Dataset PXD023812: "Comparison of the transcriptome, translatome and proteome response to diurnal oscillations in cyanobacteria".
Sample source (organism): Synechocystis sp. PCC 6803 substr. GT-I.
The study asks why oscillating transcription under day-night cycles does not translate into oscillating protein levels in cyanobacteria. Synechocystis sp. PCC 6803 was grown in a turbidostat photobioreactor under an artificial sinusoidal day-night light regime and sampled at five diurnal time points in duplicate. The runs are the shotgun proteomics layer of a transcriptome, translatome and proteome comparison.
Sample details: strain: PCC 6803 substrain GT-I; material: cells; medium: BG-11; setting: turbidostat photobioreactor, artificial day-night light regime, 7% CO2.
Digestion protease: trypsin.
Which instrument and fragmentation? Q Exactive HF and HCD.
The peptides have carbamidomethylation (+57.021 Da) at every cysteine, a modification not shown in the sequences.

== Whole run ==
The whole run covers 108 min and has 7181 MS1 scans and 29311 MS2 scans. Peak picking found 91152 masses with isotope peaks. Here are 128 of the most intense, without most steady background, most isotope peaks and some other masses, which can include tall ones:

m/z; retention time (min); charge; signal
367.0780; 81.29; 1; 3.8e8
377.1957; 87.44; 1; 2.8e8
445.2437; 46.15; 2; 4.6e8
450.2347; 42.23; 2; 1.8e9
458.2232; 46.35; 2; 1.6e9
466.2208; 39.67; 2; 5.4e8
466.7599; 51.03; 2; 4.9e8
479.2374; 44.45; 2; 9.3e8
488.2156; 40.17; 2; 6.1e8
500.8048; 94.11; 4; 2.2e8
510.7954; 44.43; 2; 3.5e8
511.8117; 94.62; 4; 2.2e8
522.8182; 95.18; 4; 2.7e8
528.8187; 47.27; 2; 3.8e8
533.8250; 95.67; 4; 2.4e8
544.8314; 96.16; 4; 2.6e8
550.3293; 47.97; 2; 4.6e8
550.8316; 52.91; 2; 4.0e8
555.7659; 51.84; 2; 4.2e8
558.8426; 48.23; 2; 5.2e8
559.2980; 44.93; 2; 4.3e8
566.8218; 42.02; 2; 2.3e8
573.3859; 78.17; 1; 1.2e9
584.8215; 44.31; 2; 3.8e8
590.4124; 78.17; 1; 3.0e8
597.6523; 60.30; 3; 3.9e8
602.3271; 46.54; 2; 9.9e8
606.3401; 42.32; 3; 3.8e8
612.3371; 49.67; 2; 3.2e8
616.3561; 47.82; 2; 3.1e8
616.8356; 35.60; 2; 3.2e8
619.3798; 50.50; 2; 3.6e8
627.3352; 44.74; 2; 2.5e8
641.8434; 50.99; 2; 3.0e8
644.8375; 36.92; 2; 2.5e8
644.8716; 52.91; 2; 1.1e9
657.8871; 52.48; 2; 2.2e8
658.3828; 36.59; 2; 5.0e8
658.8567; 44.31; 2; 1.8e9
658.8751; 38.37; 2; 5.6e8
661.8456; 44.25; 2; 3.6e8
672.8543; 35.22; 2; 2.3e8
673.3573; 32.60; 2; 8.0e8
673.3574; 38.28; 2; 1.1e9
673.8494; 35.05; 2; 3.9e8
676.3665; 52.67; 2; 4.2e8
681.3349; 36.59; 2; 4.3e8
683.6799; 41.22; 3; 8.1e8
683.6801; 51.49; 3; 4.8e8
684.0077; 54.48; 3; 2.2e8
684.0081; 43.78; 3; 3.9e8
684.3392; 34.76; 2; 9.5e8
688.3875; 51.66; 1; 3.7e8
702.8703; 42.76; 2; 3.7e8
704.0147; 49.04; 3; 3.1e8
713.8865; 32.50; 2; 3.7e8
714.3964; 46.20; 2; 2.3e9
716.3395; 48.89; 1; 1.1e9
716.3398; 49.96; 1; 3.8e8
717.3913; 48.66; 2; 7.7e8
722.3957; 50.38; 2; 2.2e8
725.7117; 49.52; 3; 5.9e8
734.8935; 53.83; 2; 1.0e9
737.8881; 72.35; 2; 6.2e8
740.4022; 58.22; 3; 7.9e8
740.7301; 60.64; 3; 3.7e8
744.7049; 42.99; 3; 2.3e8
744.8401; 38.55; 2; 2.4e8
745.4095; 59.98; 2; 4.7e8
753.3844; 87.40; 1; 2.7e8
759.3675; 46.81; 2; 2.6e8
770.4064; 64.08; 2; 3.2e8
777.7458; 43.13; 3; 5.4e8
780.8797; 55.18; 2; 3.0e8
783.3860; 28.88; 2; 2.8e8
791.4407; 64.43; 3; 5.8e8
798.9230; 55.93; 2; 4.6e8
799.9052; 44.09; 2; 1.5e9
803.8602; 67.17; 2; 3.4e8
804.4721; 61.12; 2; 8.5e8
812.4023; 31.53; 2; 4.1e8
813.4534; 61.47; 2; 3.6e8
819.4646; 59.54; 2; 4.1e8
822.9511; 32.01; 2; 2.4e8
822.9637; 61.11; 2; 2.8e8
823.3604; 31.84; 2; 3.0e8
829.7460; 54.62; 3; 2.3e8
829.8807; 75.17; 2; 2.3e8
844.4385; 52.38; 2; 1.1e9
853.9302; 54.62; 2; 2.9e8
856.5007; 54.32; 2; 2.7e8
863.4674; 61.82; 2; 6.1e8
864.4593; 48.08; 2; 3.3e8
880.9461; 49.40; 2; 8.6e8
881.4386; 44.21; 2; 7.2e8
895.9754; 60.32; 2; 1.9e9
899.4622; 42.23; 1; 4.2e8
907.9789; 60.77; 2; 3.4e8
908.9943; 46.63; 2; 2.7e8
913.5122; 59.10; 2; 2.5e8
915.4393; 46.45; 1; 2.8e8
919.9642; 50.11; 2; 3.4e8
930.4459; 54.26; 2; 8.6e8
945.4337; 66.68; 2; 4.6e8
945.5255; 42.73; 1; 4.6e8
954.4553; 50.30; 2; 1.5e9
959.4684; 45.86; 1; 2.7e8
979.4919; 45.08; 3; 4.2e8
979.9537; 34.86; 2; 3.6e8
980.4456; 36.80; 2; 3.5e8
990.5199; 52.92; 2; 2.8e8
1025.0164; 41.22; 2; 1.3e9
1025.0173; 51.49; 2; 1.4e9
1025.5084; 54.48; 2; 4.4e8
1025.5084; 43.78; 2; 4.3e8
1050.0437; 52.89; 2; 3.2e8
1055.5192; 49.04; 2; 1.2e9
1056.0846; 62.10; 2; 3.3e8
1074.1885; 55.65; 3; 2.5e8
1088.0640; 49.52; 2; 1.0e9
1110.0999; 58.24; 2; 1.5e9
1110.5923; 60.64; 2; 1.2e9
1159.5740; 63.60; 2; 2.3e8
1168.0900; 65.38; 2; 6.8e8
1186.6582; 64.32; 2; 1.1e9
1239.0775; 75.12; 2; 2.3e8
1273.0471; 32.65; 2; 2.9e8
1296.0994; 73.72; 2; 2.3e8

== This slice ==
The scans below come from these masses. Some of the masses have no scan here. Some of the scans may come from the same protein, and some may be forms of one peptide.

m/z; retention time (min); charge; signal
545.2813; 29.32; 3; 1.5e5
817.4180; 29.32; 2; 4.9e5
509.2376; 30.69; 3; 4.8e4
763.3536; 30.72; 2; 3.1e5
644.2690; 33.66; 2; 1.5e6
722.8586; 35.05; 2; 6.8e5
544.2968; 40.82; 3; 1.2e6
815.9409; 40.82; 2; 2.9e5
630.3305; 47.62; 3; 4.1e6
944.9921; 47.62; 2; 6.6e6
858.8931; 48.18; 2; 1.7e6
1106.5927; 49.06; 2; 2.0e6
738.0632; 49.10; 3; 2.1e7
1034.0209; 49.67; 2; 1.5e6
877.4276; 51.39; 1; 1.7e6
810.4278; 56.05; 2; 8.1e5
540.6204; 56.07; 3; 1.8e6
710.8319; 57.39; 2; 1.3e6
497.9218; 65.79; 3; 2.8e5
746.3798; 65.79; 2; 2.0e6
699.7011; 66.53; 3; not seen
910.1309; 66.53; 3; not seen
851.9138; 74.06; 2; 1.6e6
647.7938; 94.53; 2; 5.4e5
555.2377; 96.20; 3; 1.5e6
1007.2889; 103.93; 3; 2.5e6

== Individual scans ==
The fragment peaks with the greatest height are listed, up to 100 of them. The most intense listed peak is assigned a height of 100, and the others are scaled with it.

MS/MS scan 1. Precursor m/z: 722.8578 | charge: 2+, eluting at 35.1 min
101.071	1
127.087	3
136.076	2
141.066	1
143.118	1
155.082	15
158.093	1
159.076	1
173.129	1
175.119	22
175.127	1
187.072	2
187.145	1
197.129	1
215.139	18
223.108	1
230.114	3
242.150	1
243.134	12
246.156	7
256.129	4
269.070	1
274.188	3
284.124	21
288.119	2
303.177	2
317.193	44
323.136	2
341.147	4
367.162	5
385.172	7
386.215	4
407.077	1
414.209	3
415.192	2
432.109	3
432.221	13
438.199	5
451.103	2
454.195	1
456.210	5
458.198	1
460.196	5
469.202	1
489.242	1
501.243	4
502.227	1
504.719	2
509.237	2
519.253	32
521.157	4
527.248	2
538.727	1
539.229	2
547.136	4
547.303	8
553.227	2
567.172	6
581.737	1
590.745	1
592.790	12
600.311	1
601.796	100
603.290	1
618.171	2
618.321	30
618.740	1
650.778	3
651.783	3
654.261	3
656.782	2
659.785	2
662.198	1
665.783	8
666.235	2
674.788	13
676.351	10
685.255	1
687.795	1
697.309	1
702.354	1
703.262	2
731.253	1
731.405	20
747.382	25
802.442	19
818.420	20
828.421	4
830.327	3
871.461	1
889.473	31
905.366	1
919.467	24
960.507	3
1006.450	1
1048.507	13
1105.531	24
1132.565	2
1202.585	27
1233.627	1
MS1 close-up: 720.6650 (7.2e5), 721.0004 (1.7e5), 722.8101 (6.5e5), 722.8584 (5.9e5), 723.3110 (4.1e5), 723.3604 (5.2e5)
Annotation:
175.12  y1+ +R
274.19  y2+ +V
547.30  y4+ +CI
676.35  y5+ +E
747.38  y6+ +A
818.42  y7+ +A
919.47  y8+ +T
1048.51  y9+ +E
1105.53  y10+ +G
1202.59  y11+ +P
601.80  y11++
243.13  b2+ +LE
158.09  y1-NH3+
592.79  y11-H2O++
215.14  a2+
127.09  int PG-CO
155.08  int PG
159.08  int GE-CO
187.07  int GE
284.12  int EPG
288.12  int GET
385.17  int PGET
456.21  int PGETA
527.25  int PGETAA
Sequence: LEPGETAAECIVR (prob. 0.99)

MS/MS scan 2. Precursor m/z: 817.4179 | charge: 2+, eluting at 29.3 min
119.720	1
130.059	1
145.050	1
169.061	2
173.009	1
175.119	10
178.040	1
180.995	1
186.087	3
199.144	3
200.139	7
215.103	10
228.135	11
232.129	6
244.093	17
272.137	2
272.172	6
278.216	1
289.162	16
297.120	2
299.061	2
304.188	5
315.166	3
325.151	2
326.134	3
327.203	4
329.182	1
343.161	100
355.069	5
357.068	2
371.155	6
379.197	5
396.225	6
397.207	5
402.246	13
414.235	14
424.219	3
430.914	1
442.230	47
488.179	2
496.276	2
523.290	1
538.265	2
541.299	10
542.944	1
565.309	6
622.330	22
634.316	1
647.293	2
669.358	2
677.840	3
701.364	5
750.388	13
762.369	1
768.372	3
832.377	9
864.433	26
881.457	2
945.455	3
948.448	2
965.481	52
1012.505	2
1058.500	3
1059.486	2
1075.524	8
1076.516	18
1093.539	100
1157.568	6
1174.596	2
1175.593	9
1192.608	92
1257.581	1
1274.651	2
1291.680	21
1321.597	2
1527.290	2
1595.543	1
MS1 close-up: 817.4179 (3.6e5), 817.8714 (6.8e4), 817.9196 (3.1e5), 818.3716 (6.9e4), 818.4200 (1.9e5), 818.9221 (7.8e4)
Annotation:
175.12  y1+ +R
289.16  y2+ +N
402.25  y3+ +I
565.31  y4+ +Y
622.33  y5+ +G
750.39  y6+ +Q
864.43  y7+ +N
965.48  y8+ +T
1093.54  y9+ +Q
1192.61  y10+ +V
1291.68  y11+ +V
215.10  b2+ +VD
343.16  b3+ +Q
442.23  b4+ +V
541.30  b5+ +V
669.36  b6+ +Q
1012.51  b9+ +TNQ
272.14  y2-NH3+
948.45  y8-NH3+
1075.52  y9-H2O+
1076.52  y9-NH3+
538.27  y9-H2O++
1174.60  y10-H2O+
1274.65  y11-NH3+
701.36  y12-H2O++
325.15  b3-H2O+
326.13  b3-NH3+
424.22  b4-H2O+
523.29  b5-H2O+
315.17  a3+
414.24  a4+
186.09  int QG
199.14  int VV
200.14  int QV-CO
228.14  int QV
244.09  int DQ
327.20  int QVV
329.18  int VQT
Sequence: VDQVVQTNQGYINR (prob. 0.99)

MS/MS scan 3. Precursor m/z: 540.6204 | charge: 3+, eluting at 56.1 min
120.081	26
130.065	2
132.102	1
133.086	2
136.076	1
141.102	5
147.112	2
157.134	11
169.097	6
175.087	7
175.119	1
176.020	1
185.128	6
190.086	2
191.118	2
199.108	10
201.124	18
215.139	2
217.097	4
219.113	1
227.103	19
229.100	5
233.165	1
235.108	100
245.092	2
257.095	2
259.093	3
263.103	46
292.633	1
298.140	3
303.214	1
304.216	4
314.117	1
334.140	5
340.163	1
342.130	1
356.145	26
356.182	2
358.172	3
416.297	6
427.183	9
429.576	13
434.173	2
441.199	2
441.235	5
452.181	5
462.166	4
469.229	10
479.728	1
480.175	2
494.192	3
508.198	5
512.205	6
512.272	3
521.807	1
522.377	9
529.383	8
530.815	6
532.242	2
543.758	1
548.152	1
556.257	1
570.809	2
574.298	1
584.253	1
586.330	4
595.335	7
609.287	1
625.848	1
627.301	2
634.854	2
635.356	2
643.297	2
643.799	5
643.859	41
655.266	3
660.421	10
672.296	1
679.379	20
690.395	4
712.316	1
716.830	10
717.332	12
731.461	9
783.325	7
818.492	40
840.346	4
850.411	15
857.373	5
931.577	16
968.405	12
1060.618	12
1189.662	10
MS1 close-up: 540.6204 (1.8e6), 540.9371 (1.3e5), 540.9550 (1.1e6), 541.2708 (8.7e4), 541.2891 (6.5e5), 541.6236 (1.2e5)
Annotation:
147.11  y1+ +K
303.21  y2+ +R
416.30  y3+ +L
529.38  y4+ +I
660.42  y5+ +M
731.46  y6+ +A
818.49  y7+ +S
931.58  y8+ +I
1060.62  y9+ +E
530.82  y9++
1189.66  y10+ +E
595.34  y10++
643.86  y11++ +P
429.58  y11+++
679.38  y12++ +A
263.10  b2+ +DF
334.14  b3+ +A
521.81  y9-H2O++
586.33  y10-H2O++
634.85  y11-H2O++
245.09  b2-H2O+
235.11  a2+
141.10  int AP-CO
169.10  int AP
191.12  int FA-CO
199.11  int PE-CO
201.12  int IS
219.11  int FA
227.10  int PE
259.09  int EE
298.14  int APE
356.15  int PEE
427.18  int APEE
469.23  int PEEI
627.30  int PEEISA
120.08  imm F
635.36  y11-H2O++ M+1
Sequence: DFAPEEISAMILRK (prob. 0.99)

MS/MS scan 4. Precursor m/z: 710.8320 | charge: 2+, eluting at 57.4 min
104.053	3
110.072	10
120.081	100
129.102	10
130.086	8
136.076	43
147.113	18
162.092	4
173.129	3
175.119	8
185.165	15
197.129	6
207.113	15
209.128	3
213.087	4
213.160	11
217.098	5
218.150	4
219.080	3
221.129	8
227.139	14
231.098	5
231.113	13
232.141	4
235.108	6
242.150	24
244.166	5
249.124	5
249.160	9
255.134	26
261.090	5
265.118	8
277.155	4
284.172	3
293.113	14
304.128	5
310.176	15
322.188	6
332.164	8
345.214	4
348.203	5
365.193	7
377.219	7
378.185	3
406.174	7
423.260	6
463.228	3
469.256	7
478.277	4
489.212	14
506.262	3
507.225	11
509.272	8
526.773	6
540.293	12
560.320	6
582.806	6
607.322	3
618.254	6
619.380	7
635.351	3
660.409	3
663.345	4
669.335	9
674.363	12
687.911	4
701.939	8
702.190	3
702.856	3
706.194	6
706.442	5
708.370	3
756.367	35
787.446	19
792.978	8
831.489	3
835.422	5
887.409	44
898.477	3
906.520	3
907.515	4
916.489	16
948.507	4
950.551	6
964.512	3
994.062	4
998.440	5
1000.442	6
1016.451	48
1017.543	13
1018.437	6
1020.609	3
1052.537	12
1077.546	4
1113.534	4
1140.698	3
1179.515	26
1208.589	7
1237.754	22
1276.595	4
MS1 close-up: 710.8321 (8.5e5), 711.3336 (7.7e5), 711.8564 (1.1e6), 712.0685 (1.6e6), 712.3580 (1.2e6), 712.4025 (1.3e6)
Annotation:
175.12  y1+ +R
322.19  y2+ +F
469.26  y3+ +F
540.29  y4+ +A
669.34  y5+ +E
756.37  y6+ +S
887.41  y7+ +M
1016.45  y8+ +E
1179.52  y9+ +Y
242.15  b3+ +AGL
998.44  y8-H2O+
104.05  imm M
120.08  imm F
136.08  imm Y
Sequence: AGLYEMSEAFFR (prob. 0.99)

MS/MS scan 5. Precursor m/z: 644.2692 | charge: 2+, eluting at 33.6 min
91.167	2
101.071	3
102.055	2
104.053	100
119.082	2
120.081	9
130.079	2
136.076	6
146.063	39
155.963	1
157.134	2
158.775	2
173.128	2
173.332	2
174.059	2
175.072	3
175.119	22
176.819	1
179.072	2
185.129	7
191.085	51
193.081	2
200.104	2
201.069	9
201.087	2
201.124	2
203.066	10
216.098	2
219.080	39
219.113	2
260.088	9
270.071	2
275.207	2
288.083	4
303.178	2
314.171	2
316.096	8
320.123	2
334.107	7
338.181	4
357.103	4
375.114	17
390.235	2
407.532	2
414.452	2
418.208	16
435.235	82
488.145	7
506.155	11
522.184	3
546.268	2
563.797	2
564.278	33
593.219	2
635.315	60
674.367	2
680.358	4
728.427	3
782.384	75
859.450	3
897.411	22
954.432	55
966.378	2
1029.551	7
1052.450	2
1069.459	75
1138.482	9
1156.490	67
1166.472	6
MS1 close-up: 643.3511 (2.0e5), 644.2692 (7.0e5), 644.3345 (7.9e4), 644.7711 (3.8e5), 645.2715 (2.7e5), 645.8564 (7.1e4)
Annotation:
175.12  y1+ +R
338.18  y2+ +Y
435.24  y3+ +P
564.28  y4+ +E
635.32  y5+ +A
782.38  y6+ +F
897.41  y7+ +D
954.43  y8+ +G
1069.46  y9+ +D
1156.49  y10+ +S
219.08  b2+ +MS
334.11  b3+ +D
506.16  b5+ +GD
418.21  y3-NH3+
546.27  y4-H2O+
1138.48  y10-H2O+
201.07  b2-H2O+
316.10  b3-H2O+
488.15  b5-H2O+
191.09  a2+
175.07  int SD-CO
201.09  int AE
203.07  int SD
219.11  int FA
260.09  int SDG
288.08  int DGD
320.12  int GDF
375.11  int SDGD
102.06  imm E
104.05  imm M
120.08  imm F
136.08  imm Y
Sequence: MSDGDFAEPYR (prob. 0.99)

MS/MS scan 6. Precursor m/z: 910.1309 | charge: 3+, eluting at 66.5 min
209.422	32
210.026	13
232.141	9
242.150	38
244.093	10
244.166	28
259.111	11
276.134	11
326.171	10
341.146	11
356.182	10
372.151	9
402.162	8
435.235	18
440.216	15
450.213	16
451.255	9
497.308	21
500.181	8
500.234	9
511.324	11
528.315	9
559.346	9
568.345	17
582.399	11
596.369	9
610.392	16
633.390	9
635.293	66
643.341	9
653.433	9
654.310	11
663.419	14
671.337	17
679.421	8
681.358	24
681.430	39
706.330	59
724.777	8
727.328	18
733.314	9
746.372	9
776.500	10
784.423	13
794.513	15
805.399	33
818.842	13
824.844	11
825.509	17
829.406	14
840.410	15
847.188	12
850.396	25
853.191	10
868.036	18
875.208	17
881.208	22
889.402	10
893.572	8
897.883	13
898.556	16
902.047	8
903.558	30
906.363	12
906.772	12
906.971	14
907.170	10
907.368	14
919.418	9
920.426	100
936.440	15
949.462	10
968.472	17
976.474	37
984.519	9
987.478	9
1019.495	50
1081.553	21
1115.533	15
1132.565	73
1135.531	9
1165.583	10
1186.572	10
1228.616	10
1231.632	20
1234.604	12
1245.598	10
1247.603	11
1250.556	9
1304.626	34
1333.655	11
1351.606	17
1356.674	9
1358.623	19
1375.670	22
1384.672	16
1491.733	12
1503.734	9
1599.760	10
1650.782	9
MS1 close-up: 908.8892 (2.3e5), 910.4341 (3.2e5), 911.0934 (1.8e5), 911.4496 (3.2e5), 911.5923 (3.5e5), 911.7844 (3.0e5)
Annotation:
244.17  y2+ +PK
528.32  y5+ +ANV
643.34  y6+ +D
829.41  y8+ +DA
976.47  y9+ +F
1132.57  y11+ +GV
1231.63  y12+ +V
671.34  b7+
784.42  b8+ +L
1384.67  b14+
1115.53  y11-NH3+
654.31  b7-NH3+
1356.67  a14+
Sequence: SGALNEVLAQTQGDIVGVFDADANVPK (prob. 0.90)

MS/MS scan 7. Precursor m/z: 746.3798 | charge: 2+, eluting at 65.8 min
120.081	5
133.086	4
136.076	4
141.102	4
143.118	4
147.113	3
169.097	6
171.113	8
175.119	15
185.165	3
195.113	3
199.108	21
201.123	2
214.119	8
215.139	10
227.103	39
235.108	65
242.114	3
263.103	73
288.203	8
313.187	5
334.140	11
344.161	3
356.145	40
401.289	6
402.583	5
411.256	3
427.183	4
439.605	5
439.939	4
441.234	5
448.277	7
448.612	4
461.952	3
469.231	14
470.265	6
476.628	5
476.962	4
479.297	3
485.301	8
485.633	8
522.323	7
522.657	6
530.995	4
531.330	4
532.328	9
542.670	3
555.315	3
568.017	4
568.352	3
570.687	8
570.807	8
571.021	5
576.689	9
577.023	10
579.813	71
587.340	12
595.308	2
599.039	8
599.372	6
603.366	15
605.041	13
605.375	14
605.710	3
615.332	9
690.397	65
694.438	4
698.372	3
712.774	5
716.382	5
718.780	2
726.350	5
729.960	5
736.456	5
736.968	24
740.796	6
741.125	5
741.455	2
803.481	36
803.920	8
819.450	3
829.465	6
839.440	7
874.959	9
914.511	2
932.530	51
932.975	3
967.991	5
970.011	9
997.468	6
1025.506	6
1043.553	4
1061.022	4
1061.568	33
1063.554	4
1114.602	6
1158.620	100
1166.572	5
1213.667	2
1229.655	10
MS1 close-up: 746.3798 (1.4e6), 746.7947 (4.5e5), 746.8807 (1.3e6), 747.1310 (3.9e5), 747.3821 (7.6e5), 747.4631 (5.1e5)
Compared with scan 3, the neutral mass is about 128.09 Da lighter. The peaks in common include that scan's b2+ and b3+. Shifted by that mass: that scan's y2+ to 175.12 (y1+ here), y3+ to 288.20 (y2+ here), y4+ to 401.29 (y3+ here), y5+ to 532.33 (y4+ here), y6+ to 603.37 (y5+ here).
Annotation:
175.12  y1+ +R
288.20  y2+ +L
401.29  y3+ +I
532.33  y4+ +M
603.37  y5+ +A
690.40  y6+ +S
803.48  y7+ +I
932.53  y8+ +E
1061.57  y9+ +E
1158.62  y10+ +P
579.81  y10++
1229.66  y11+ +A
615.33  y11++
263.10  b2+ +DF
334.14  b3+ +A
914.51  y8-H2O+
1043.55  y9-H2O+
570.81  y10-H2O++
235.11  a2+
141.10  int AP-CO
169.10  int AP
199.11  int PE-CO
201.12  int IS
227.10  int PE
356.15  int PEE
427.18  int APEE
469.23  int PEEI
120.08  imm F
Sequence: DFAPEEISAMILR (prob. 0.99)

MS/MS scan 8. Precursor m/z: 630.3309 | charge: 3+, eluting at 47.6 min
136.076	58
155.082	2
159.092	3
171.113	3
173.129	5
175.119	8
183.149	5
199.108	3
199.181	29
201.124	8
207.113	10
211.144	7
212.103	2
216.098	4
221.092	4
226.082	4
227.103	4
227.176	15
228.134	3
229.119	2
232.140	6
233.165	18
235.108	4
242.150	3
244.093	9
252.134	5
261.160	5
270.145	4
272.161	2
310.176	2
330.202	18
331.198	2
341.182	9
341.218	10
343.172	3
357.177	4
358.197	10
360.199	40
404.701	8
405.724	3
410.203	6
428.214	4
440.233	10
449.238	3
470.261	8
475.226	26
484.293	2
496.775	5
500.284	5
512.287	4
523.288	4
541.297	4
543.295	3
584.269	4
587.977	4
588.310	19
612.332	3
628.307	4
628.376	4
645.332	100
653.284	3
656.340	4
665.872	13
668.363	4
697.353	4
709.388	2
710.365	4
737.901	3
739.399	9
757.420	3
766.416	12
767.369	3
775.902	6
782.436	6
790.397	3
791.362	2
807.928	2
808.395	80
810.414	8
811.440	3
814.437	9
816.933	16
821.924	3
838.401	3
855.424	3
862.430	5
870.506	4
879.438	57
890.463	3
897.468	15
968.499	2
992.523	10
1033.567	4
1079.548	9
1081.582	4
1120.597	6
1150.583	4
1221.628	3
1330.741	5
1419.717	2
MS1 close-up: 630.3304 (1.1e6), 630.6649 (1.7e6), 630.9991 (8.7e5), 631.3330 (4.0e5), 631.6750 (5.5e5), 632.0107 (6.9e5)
Annotation:
175.12  y1+ +R
232.14  y2+ +G
360.20  y3+ +Q
475.23  y4+ +D
588.31  y5+ +L
645.33  y6+ +G
808.40  y7+ +Y
404.70  y7++
879.44  y8+ +A
992.52  y9+ +L
1079.55  y10+ +S
1150.58  y11+ +A
1221.63  y12+ +A
1419.72  y14+ +PT
710.37  y14++
227.18  b2+ +II
341.22  b3+ +N
470.26  b4+ +E
668.36  b6+ +PT
739.40  b7+ +A
897.47  b9+ +AS
1081.58  b11+ +LA
343.17  y3-NH3+
628.31  y6-NH3+
791.36  y7-NH3+
199.18  a2+
171.11  int GL
173.13  int SL-CO
199.11  int PT
201.12  int SL
207.11  int AY-CO
216.10  int NE-CO
221.09  int YG
226.08  int NE-H2O
227.10  int EP
228.13  int IN
229.12  int LD
235.11  int AY
244.09  int NE
252.13  int PTA-H2O
270.15  int PTA
272.16  int ASL
341.18  int PTAA
357.18  int INE
428.21  int PTAAS
541.30  int PTAASL
136.08  imm Y
Sequence: IINEPTAASLAYGLDQGR (prob. 0.99)

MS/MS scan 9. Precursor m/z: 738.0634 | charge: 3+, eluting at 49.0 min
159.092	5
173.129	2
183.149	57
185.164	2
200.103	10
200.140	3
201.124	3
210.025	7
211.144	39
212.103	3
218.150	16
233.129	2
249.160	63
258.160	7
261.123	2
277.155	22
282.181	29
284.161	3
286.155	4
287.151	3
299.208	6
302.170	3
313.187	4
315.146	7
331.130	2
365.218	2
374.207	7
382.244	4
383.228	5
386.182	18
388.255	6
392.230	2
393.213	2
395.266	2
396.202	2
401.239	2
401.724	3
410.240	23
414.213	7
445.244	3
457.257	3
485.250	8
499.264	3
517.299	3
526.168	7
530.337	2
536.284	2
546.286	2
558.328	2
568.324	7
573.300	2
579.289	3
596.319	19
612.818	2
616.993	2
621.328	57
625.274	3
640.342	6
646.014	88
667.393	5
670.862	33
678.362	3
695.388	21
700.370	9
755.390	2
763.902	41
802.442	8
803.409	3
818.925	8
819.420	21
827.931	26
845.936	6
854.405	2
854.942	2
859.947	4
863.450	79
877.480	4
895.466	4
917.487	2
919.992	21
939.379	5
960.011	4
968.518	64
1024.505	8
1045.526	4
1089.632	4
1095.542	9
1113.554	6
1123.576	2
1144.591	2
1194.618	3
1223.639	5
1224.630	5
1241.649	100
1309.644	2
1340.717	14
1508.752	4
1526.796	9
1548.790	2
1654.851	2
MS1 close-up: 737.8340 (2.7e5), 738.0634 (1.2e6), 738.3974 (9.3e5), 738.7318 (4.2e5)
Annotation:
218.15  y2+ +AK
388.26  y4+ +GI
517.30  y5+ +E
802.44  y7+ +RE
401.72  y7++
1045.53  y9+ +QD
1144.59  y10+ +V
1241.65  y11+ +P
621.33  y11++
1340.72  y12+ +V
670.86  y12++
1526.80  y13+ +W
763.90  y13++
1654.85  y14+ +Q
827.93  y14++
863.45  y15++ +A
919.99  y16++ +L
968.52  y17++ +P
646.01  y17+++
700.37  y18+++ +Y
277.16  b2+ +IY
374.21  b3+ +P
558.33  b5+ +LA
200.14  y2-H2O+
201.12  y2-NH3+
393.21  y7-NH3++
1223.64  y11-H2O+
1224.63  y11-NH3+
612.82  y11-NH3++
755.39  y13-NH3++
818.93  y14-H2O++
819.42  y14-NH3++
854.94  y15-NH3++
960.01  y17-NH3++
249.16  a2+
530.34  a5+
183.15  int PL-CO
200.10  int AQ
211.14  int PL
233.13  int YP-CO
258.16  int WV-CO
261.12  int YP
282.18  int PLA
286.16  int WV
287.15  int QW-CO
313.19  int LAQ
315.15  int QW
386.18  int AQW
410.24  int PLAQ
414.21  int QWV
445.24  int YPLA
485.25  int AQWV
499.26  int LAQW
596.32  int PLAQW
695.39  int PLAQWV
159.09  imm W
Sequence: IYPLAQWVPVQDREEGIAK (prob. 0.99)

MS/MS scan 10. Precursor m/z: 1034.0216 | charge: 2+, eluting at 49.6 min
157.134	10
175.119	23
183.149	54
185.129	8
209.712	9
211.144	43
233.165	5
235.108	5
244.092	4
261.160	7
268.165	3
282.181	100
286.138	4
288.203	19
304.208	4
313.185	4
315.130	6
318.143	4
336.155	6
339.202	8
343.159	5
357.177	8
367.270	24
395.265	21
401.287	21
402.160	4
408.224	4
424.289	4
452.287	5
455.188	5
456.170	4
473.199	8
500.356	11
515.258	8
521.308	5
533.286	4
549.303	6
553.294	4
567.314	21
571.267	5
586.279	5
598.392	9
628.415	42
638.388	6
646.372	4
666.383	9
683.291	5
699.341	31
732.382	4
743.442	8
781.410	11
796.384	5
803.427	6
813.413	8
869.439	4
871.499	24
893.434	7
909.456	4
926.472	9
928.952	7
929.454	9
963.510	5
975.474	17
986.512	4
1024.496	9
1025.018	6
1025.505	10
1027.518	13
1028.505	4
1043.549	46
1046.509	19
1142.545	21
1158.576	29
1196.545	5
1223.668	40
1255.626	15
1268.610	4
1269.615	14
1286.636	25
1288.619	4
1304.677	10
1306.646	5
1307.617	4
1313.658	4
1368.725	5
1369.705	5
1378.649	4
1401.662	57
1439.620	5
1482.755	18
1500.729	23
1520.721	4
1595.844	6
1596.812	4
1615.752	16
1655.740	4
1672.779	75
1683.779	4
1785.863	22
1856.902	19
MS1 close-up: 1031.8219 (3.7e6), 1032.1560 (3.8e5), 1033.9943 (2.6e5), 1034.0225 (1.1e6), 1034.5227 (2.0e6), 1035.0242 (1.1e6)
Annotation:
175.12  y1+ +R
288.20  y2+ +L
401.29  y3+ +I
500.36  y4+ +V
628.42  y6+ +GA
743.44  y7+ +D
871.50  y8+ +Q
1043.55  y10+ +GD
1158.58  y11+ +D
1286.64  y12+ +Q
1401.66  y13+ +D
1500.73  y14+ +V
1615.75  y15+ +D
1672.78  y16+ +G
1785.86  y17+ +I
893.43  y17++
1856.90  y18+ +A
928.95  y18++
211.14  b2+ +PI
282.18  b3+ +A
395.27  b4+ +I
452.29  b5+ +G
567.31  b6+ +D
666.38  b7+ +V
781.41  b8+ +D
1024.50  b10+ +QD
1196.55  b12+ +GD
1439.62  b14+ +QD
1269.62  y12-NH3+
1655.74  y16-NH3+
549.30  b6-H2O+
183.15  a2+
367.27  a4+
424.29  a5+
638.39  a7+
1025.02  prec-H2O++
1025.51  prec-NH3++
157.13  int IA-CO
185.13  int IA
244.09  int DQ
286.14  int IGD
343.16  int VDQ
357.18  int AIGD
929.45  y18++ M+1
Sequence: PIAIGDVDQDGDQDGAVILR (prob. 0.90)

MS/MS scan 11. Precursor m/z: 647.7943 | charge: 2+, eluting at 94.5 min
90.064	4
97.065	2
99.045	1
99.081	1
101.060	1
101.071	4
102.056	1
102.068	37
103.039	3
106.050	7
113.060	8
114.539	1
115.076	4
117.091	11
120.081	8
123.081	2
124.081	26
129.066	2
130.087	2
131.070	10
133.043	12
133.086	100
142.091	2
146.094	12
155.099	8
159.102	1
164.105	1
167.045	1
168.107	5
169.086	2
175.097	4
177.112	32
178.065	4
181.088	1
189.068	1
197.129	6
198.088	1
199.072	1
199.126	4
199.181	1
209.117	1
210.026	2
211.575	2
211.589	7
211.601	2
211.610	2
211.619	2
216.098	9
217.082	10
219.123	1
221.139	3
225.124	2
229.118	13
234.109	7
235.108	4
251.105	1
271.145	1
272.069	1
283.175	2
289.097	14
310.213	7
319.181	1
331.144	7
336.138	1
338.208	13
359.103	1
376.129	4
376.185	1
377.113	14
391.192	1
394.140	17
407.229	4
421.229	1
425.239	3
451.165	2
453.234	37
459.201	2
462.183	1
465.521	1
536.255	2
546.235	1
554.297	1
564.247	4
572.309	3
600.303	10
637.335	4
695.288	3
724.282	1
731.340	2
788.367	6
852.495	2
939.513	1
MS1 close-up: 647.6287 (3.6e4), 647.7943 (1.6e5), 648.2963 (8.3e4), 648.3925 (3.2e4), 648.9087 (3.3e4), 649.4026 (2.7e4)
Annotation:
106.05  y1+ +S
234.11  y2+ +Q
394.14  y3+ +C
564.25  y5+ +GL
695.29  y6+ +M
225.12  b2+ +[Gln->pyro-Glu]-QL
338.21  b3+ +I
453.23  b4+ +D
600.30  b5+ +F
731.34  b6+ +M
788.37  b7+ +G
216.10  y2-H2O+
217.08  y2-NH3+
376.13  y3-H2O+
377.11  y3-NH3+
546.24  y5-H2O+
197.13  a2+
310.21  a3+
425.24  a4+
572.31  a5+
331.14  int GLC
336.14  int FMG
376.19  int IDF
451.17  int DFMG
459.20  int GLCQ
462.18  int MGLC
101.07  imm Q
120.08  imm F
133.04  imm C(cam)
Sequence: [Gln->pyro-Glu]-QLIDFMGLCQS (prob. 0.99)

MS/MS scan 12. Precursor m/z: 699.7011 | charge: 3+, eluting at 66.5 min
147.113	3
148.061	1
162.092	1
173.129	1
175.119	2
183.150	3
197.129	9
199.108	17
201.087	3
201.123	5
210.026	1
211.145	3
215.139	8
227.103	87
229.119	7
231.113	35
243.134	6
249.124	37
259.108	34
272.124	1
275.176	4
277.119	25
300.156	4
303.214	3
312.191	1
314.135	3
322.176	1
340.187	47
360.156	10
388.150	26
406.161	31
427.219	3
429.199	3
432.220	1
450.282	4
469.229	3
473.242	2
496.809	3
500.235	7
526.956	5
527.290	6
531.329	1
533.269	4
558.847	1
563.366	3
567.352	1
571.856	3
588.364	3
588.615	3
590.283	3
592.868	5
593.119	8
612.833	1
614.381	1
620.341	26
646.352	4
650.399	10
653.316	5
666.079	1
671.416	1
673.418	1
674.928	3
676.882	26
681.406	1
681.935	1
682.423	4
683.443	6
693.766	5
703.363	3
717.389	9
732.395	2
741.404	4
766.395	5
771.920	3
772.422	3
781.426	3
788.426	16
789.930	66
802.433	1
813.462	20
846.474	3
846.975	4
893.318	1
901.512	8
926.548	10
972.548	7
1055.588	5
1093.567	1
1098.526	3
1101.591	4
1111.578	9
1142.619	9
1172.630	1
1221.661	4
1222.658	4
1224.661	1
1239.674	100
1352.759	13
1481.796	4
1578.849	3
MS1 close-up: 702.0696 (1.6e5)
Annotation:
147.11  y1+ +K
303.21  y2+ +R
450.28  y3+ +F
563.37  y4+ +I
650.40  y5+ +S
813.46  y6+ +Y
926.55  y7+ +I
1055.59  y8+ +E
1142.62  y9+ +S
1239.67  y10+ +P
620.34  y10++
1352.76  y11+ +L
676.88  y11++
1481.80  y12+ +E
741.40  y12++
1578.85  y13+ +P
789.93  y13++
846.47  y14++ +I
277.12  b2+ +EF
406.16  b3+ +E
1221.66  y10-H2O+
1222.66  y10-NH3+
732.40  y12-H2O++
259.11  b2-H2O+
388.15  b3-H2O+
249.12  a2+
173.13  int SI-CO
183.15  int IP-CO
199.11  int PE-CO
201.12  int SI
211.15  int IP
215.14  int EI-CO
227.10  int PE
243.13  int EI
314.14  int PSE
322.18  int EIP-H2O
340.19  int EIP
427.22  int ELPS
469.23  int EIPE
590.28  int PSEIY
653.32  int PELPSE
846.98  y14++ M+1
Sequence: EFEIPELPSEIYSIFRK (prob. 0.99)

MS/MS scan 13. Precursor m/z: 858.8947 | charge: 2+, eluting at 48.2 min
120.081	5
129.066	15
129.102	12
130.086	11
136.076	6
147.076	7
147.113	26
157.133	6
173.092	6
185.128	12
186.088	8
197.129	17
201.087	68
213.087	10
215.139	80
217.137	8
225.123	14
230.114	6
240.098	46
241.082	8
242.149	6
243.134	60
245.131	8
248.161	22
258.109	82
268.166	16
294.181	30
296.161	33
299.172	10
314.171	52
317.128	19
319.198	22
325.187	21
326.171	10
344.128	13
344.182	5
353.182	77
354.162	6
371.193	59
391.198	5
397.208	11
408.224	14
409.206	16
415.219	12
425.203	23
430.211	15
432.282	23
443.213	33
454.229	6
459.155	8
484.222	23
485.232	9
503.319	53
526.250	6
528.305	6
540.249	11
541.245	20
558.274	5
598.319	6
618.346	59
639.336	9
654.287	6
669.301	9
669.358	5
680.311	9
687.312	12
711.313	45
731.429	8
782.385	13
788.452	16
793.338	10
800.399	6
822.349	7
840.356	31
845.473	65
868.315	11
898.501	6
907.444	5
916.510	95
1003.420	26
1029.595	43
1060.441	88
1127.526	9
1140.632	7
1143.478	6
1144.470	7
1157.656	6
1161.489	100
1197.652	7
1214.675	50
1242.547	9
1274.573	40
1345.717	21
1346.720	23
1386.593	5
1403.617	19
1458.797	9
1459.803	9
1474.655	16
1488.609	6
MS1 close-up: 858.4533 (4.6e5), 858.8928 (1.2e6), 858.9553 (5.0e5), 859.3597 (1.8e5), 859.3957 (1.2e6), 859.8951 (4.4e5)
Annotation:
147.11  y1+ +K
294.18  y2+ +F
409.21  y3+ +D
540.25  y4+ +M
654.29  y5+ +N
711.31  y6+ +G
840.36  y7+ +E
1003.42  y8+ +Y
1060.44  y9+ +G
1161.49  y10+ +T
1274.57  y11+ +L
1403.62  y12+ +E
1474.66  y13+ +A
243.13  b2+ +EL
314.17  b3+ +A
443.21  b4+ +E
129.10  y1-H2O+
130.09  y1-NH3+
391.20  y3-H2O+
822.35  y7-H2O+
1143.48  y10-H2O+
1144.47  y10-NH3+
1386.59  y12-NH3+
225.12  b2-H2O+
296.16  b3-H2O+
425.20  b4-H2O+
639.34  b6-H2O+
215.14  a2+
415.22  a4+
326.17  int ELT-H2O
344.18  int ELT
120.08  imm F
136.08  imm Y
Sequence: ELAELTGYEGNMDFK (prob. 0.99)

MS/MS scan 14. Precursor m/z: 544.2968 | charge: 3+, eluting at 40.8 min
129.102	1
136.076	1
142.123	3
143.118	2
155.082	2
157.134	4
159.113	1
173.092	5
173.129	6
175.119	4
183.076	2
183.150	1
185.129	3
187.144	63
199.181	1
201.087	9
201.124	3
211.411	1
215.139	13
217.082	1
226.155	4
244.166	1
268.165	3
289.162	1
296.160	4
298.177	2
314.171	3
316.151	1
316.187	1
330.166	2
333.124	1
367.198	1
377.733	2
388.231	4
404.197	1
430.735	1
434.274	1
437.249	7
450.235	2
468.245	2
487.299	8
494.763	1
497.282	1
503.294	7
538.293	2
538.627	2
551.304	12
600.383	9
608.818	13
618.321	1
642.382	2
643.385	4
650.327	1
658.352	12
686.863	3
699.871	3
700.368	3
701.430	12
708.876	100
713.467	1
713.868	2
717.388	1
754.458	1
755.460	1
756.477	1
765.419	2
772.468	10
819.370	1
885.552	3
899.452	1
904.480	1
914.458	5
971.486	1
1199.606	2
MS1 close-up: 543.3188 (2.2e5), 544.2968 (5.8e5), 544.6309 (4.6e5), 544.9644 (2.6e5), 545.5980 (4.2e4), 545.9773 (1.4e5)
Annotation:
175.12  y1+ +R
503.29  y4+ +LQS
618.32  y5+ +D
717.39  y6+ +V
437.25  y7++ +R
494.76  y8++ +D
551.30  y9++ +L
608.82  y10++ +D
658.35  y11++ +V
708.88  y12++ +T
765.42  y13++ +I
215.14  b2+ +TI
316.19  b3+ +T
700.37  y6-NH3+
971.49  y8-NH3+
1199.61  y10-NH3+
699.87  y12-H2O++
298.18  b3-H2O+
187.14  a2+
538.29  prec-H2O+++
538.63  prec-NH3+++
173.13  int TV-CO
201.12  int TV
316.15  int TVD
Sequence: TITVDLDRVDLQSR (prob. 0.99)
Apparently also in the isolation window: EALATLVVNR/2 at m/z 543.32, with b2+ 201.09, y2+ 289.16, b3+ 314.17, y3+ 388.23, y4+ 487.30, y5+ 600.38, y6+ 701.43, y7+ 772.47, y8+ 885.55

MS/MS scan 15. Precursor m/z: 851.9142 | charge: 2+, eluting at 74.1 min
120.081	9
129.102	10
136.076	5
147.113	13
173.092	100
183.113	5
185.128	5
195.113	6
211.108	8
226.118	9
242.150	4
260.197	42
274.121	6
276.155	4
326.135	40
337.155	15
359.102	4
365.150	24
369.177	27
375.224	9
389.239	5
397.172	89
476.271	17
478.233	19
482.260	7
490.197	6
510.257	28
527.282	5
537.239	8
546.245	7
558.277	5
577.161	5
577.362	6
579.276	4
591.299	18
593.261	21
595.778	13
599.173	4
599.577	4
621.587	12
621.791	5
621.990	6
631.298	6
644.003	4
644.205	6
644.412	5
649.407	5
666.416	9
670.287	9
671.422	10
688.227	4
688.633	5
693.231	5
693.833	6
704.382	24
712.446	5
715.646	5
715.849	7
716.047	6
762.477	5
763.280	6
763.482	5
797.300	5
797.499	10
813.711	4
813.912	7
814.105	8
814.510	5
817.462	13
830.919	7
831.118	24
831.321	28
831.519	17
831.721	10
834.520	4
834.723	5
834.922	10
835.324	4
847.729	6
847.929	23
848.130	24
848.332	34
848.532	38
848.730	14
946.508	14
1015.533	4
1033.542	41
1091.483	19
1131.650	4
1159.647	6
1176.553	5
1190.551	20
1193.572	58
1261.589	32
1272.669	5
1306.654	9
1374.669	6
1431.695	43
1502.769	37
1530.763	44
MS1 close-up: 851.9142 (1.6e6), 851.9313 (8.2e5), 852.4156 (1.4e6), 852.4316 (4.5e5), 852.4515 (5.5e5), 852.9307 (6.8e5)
Annotation:
147.11  y1+ +K
276.16  y2+ +E
389.24  y3+ +L
476.27  y4+ +S
591.30  y5+ +D
704.38  y6+ +L
817.46  y7+ +I
946.51  y8+ +E
1033.54  y9+ +S
1193.57  y10+ +C
1306.65  y11+ +L
211.11  b2+ +[Gln->pyro-Glu]-QV
326.14  b3+ +D
397.17  b4+ +A
510.26  b5+ +L
670.29  b6+ +C
129.10  y1-H2O+
1015.53  y9-H2O+
1176.55  y10-NH3+
183.11  a2+
369.18  a4+
482.26  a5+
490.20  int LCSE
Sequence: [Gln->pyro-Glu]-QVDALCSEILDSLEK (prob. 0.99)

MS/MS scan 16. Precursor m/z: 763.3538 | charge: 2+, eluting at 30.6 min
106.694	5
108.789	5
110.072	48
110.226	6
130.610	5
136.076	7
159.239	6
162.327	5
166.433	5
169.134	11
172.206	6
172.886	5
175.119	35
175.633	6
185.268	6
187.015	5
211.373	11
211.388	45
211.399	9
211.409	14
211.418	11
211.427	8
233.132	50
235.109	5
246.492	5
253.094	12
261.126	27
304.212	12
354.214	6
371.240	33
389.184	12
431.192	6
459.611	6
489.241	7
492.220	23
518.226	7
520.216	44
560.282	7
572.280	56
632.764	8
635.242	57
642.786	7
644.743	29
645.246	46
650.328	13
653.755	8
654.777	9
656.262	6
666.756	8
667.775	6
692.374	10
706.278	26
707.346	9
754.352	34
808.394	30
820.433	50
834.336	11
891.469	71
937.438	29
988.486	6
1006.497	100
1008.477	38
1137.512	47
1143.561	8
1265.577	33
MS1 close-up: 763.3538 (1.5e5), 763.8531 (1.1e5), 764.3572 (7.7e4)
Annotation:
175.12  y1+ +R
489.24  y4+ +AQD
560.28  y5+ +A
707.35  y6+ +F
808.39  y7+ +T
937.44  y8+ +E
1008.48  y9+ +A
1137.51  y10+ +E
1265.58  y11+ +Q
261.13  b2+ +M[Oxidation]I
389.18  b3+ +Q
518.23  b4+ +E
233.13  a2+
754.35  prec-H2O++
Sequence: M[Oxidation]IQEAETFAAQDR (prob. 0.99)

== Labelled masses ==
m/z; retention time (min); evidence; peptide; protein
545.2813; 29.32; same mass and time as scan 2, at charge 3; VDQVVQTNQGYINR; ycf22
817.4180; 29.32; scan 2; VDQVVQTNQGYINR; ycf22
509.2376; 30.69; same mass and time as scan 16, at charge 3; M[Oxidation]IQEAETFAAQDR; dnaK3
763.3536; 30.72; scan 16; M[Oxidation]IQEAETFAAQDR; dnaK3
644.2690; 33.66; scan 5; MSDGDFAEPYR; Slr0773 protein (Q55608)
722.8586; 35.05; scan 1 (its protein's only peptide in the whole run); LEPGETAAECIVR; mutT (rests on one peptide)
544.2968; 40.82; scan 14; TITVDLDRVDLQSR; Sll0064 protein (Q55146)
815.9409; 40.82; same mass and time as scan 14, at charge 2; TITVDLDRVDLQSR; Sll0064 protein (Q55146)
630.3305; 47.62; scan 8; IINEPTAASLAYGLDQGR; dnaK3
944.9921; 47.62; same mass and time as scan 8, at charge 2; IINEPTAASLAYGLDQGR; dnaK3
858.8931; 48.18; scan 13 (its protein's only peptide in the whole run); ELAELTGYEGNMDFK; Slr0565 protein (Q55392) (rests on one peptide)
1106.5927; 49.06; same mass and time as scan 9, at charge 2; IYPLAQWVPVQDREEGIAK; Sll0064 protein (Q55146)
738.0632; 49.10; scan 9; IYPLAQWVPVQDREEGIAK; Sll0064 protein (Q55146)
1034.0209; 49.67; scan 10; PIAIGDVDQDGDQDGAVILR; -
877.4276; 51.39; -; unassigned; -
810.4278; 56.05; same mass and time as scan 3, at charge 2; DFAPEEISAMILRK; dnaK3
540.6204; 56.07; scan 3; DFAPEEISAMILRK; dnaK3
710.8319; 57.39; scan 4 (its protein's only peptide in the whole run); AGLYEMSEAFFR; glsA (rests on one peptide)
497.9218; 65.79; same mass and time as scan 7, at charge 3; DFAPEEISAMILR; dnaK3
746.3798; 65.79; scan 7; DFAPEEISAMILR; dnaK3
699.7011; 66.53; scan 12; EFEIPELPSEIYSIFRK; Sll0441 protein (P74688)
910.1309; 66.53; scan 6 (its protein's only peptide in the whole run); SGALNEVLAQTQGDIVGVFDADANVPK; sll1377 (rests on one peptide)
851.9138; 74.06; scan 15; [Gln->pyro-Glu]-QVDALCSEILDSLEK; dnaK3
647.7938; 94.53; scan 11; [Gln->pyro-Glu]-QLIDFMGLCQS; Slr0773 protein (Q55608)
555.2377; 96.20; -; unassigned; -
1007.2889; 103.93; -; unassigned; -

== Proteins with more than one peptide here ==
- Scans 3, 7, 8, 15 and 16: 5 peptides of Chaperone protein dnaK3 (dnaK3, P73098). These scans cover residues 109-122, 168-185, 510-522 and 563-577 of its 771 residues.
- Scans 5 and 11: 2 peptides of Slr0773 protein (slr0773, Q55608). These scans cover residues 98-108 and 216-226 of its 226 residues.
- Scans 9 and 14: 2 peptides of Sll0064 protein (sll0064, Q55146). These scans cover residues 81-94 and 169-187 of its 275 residues.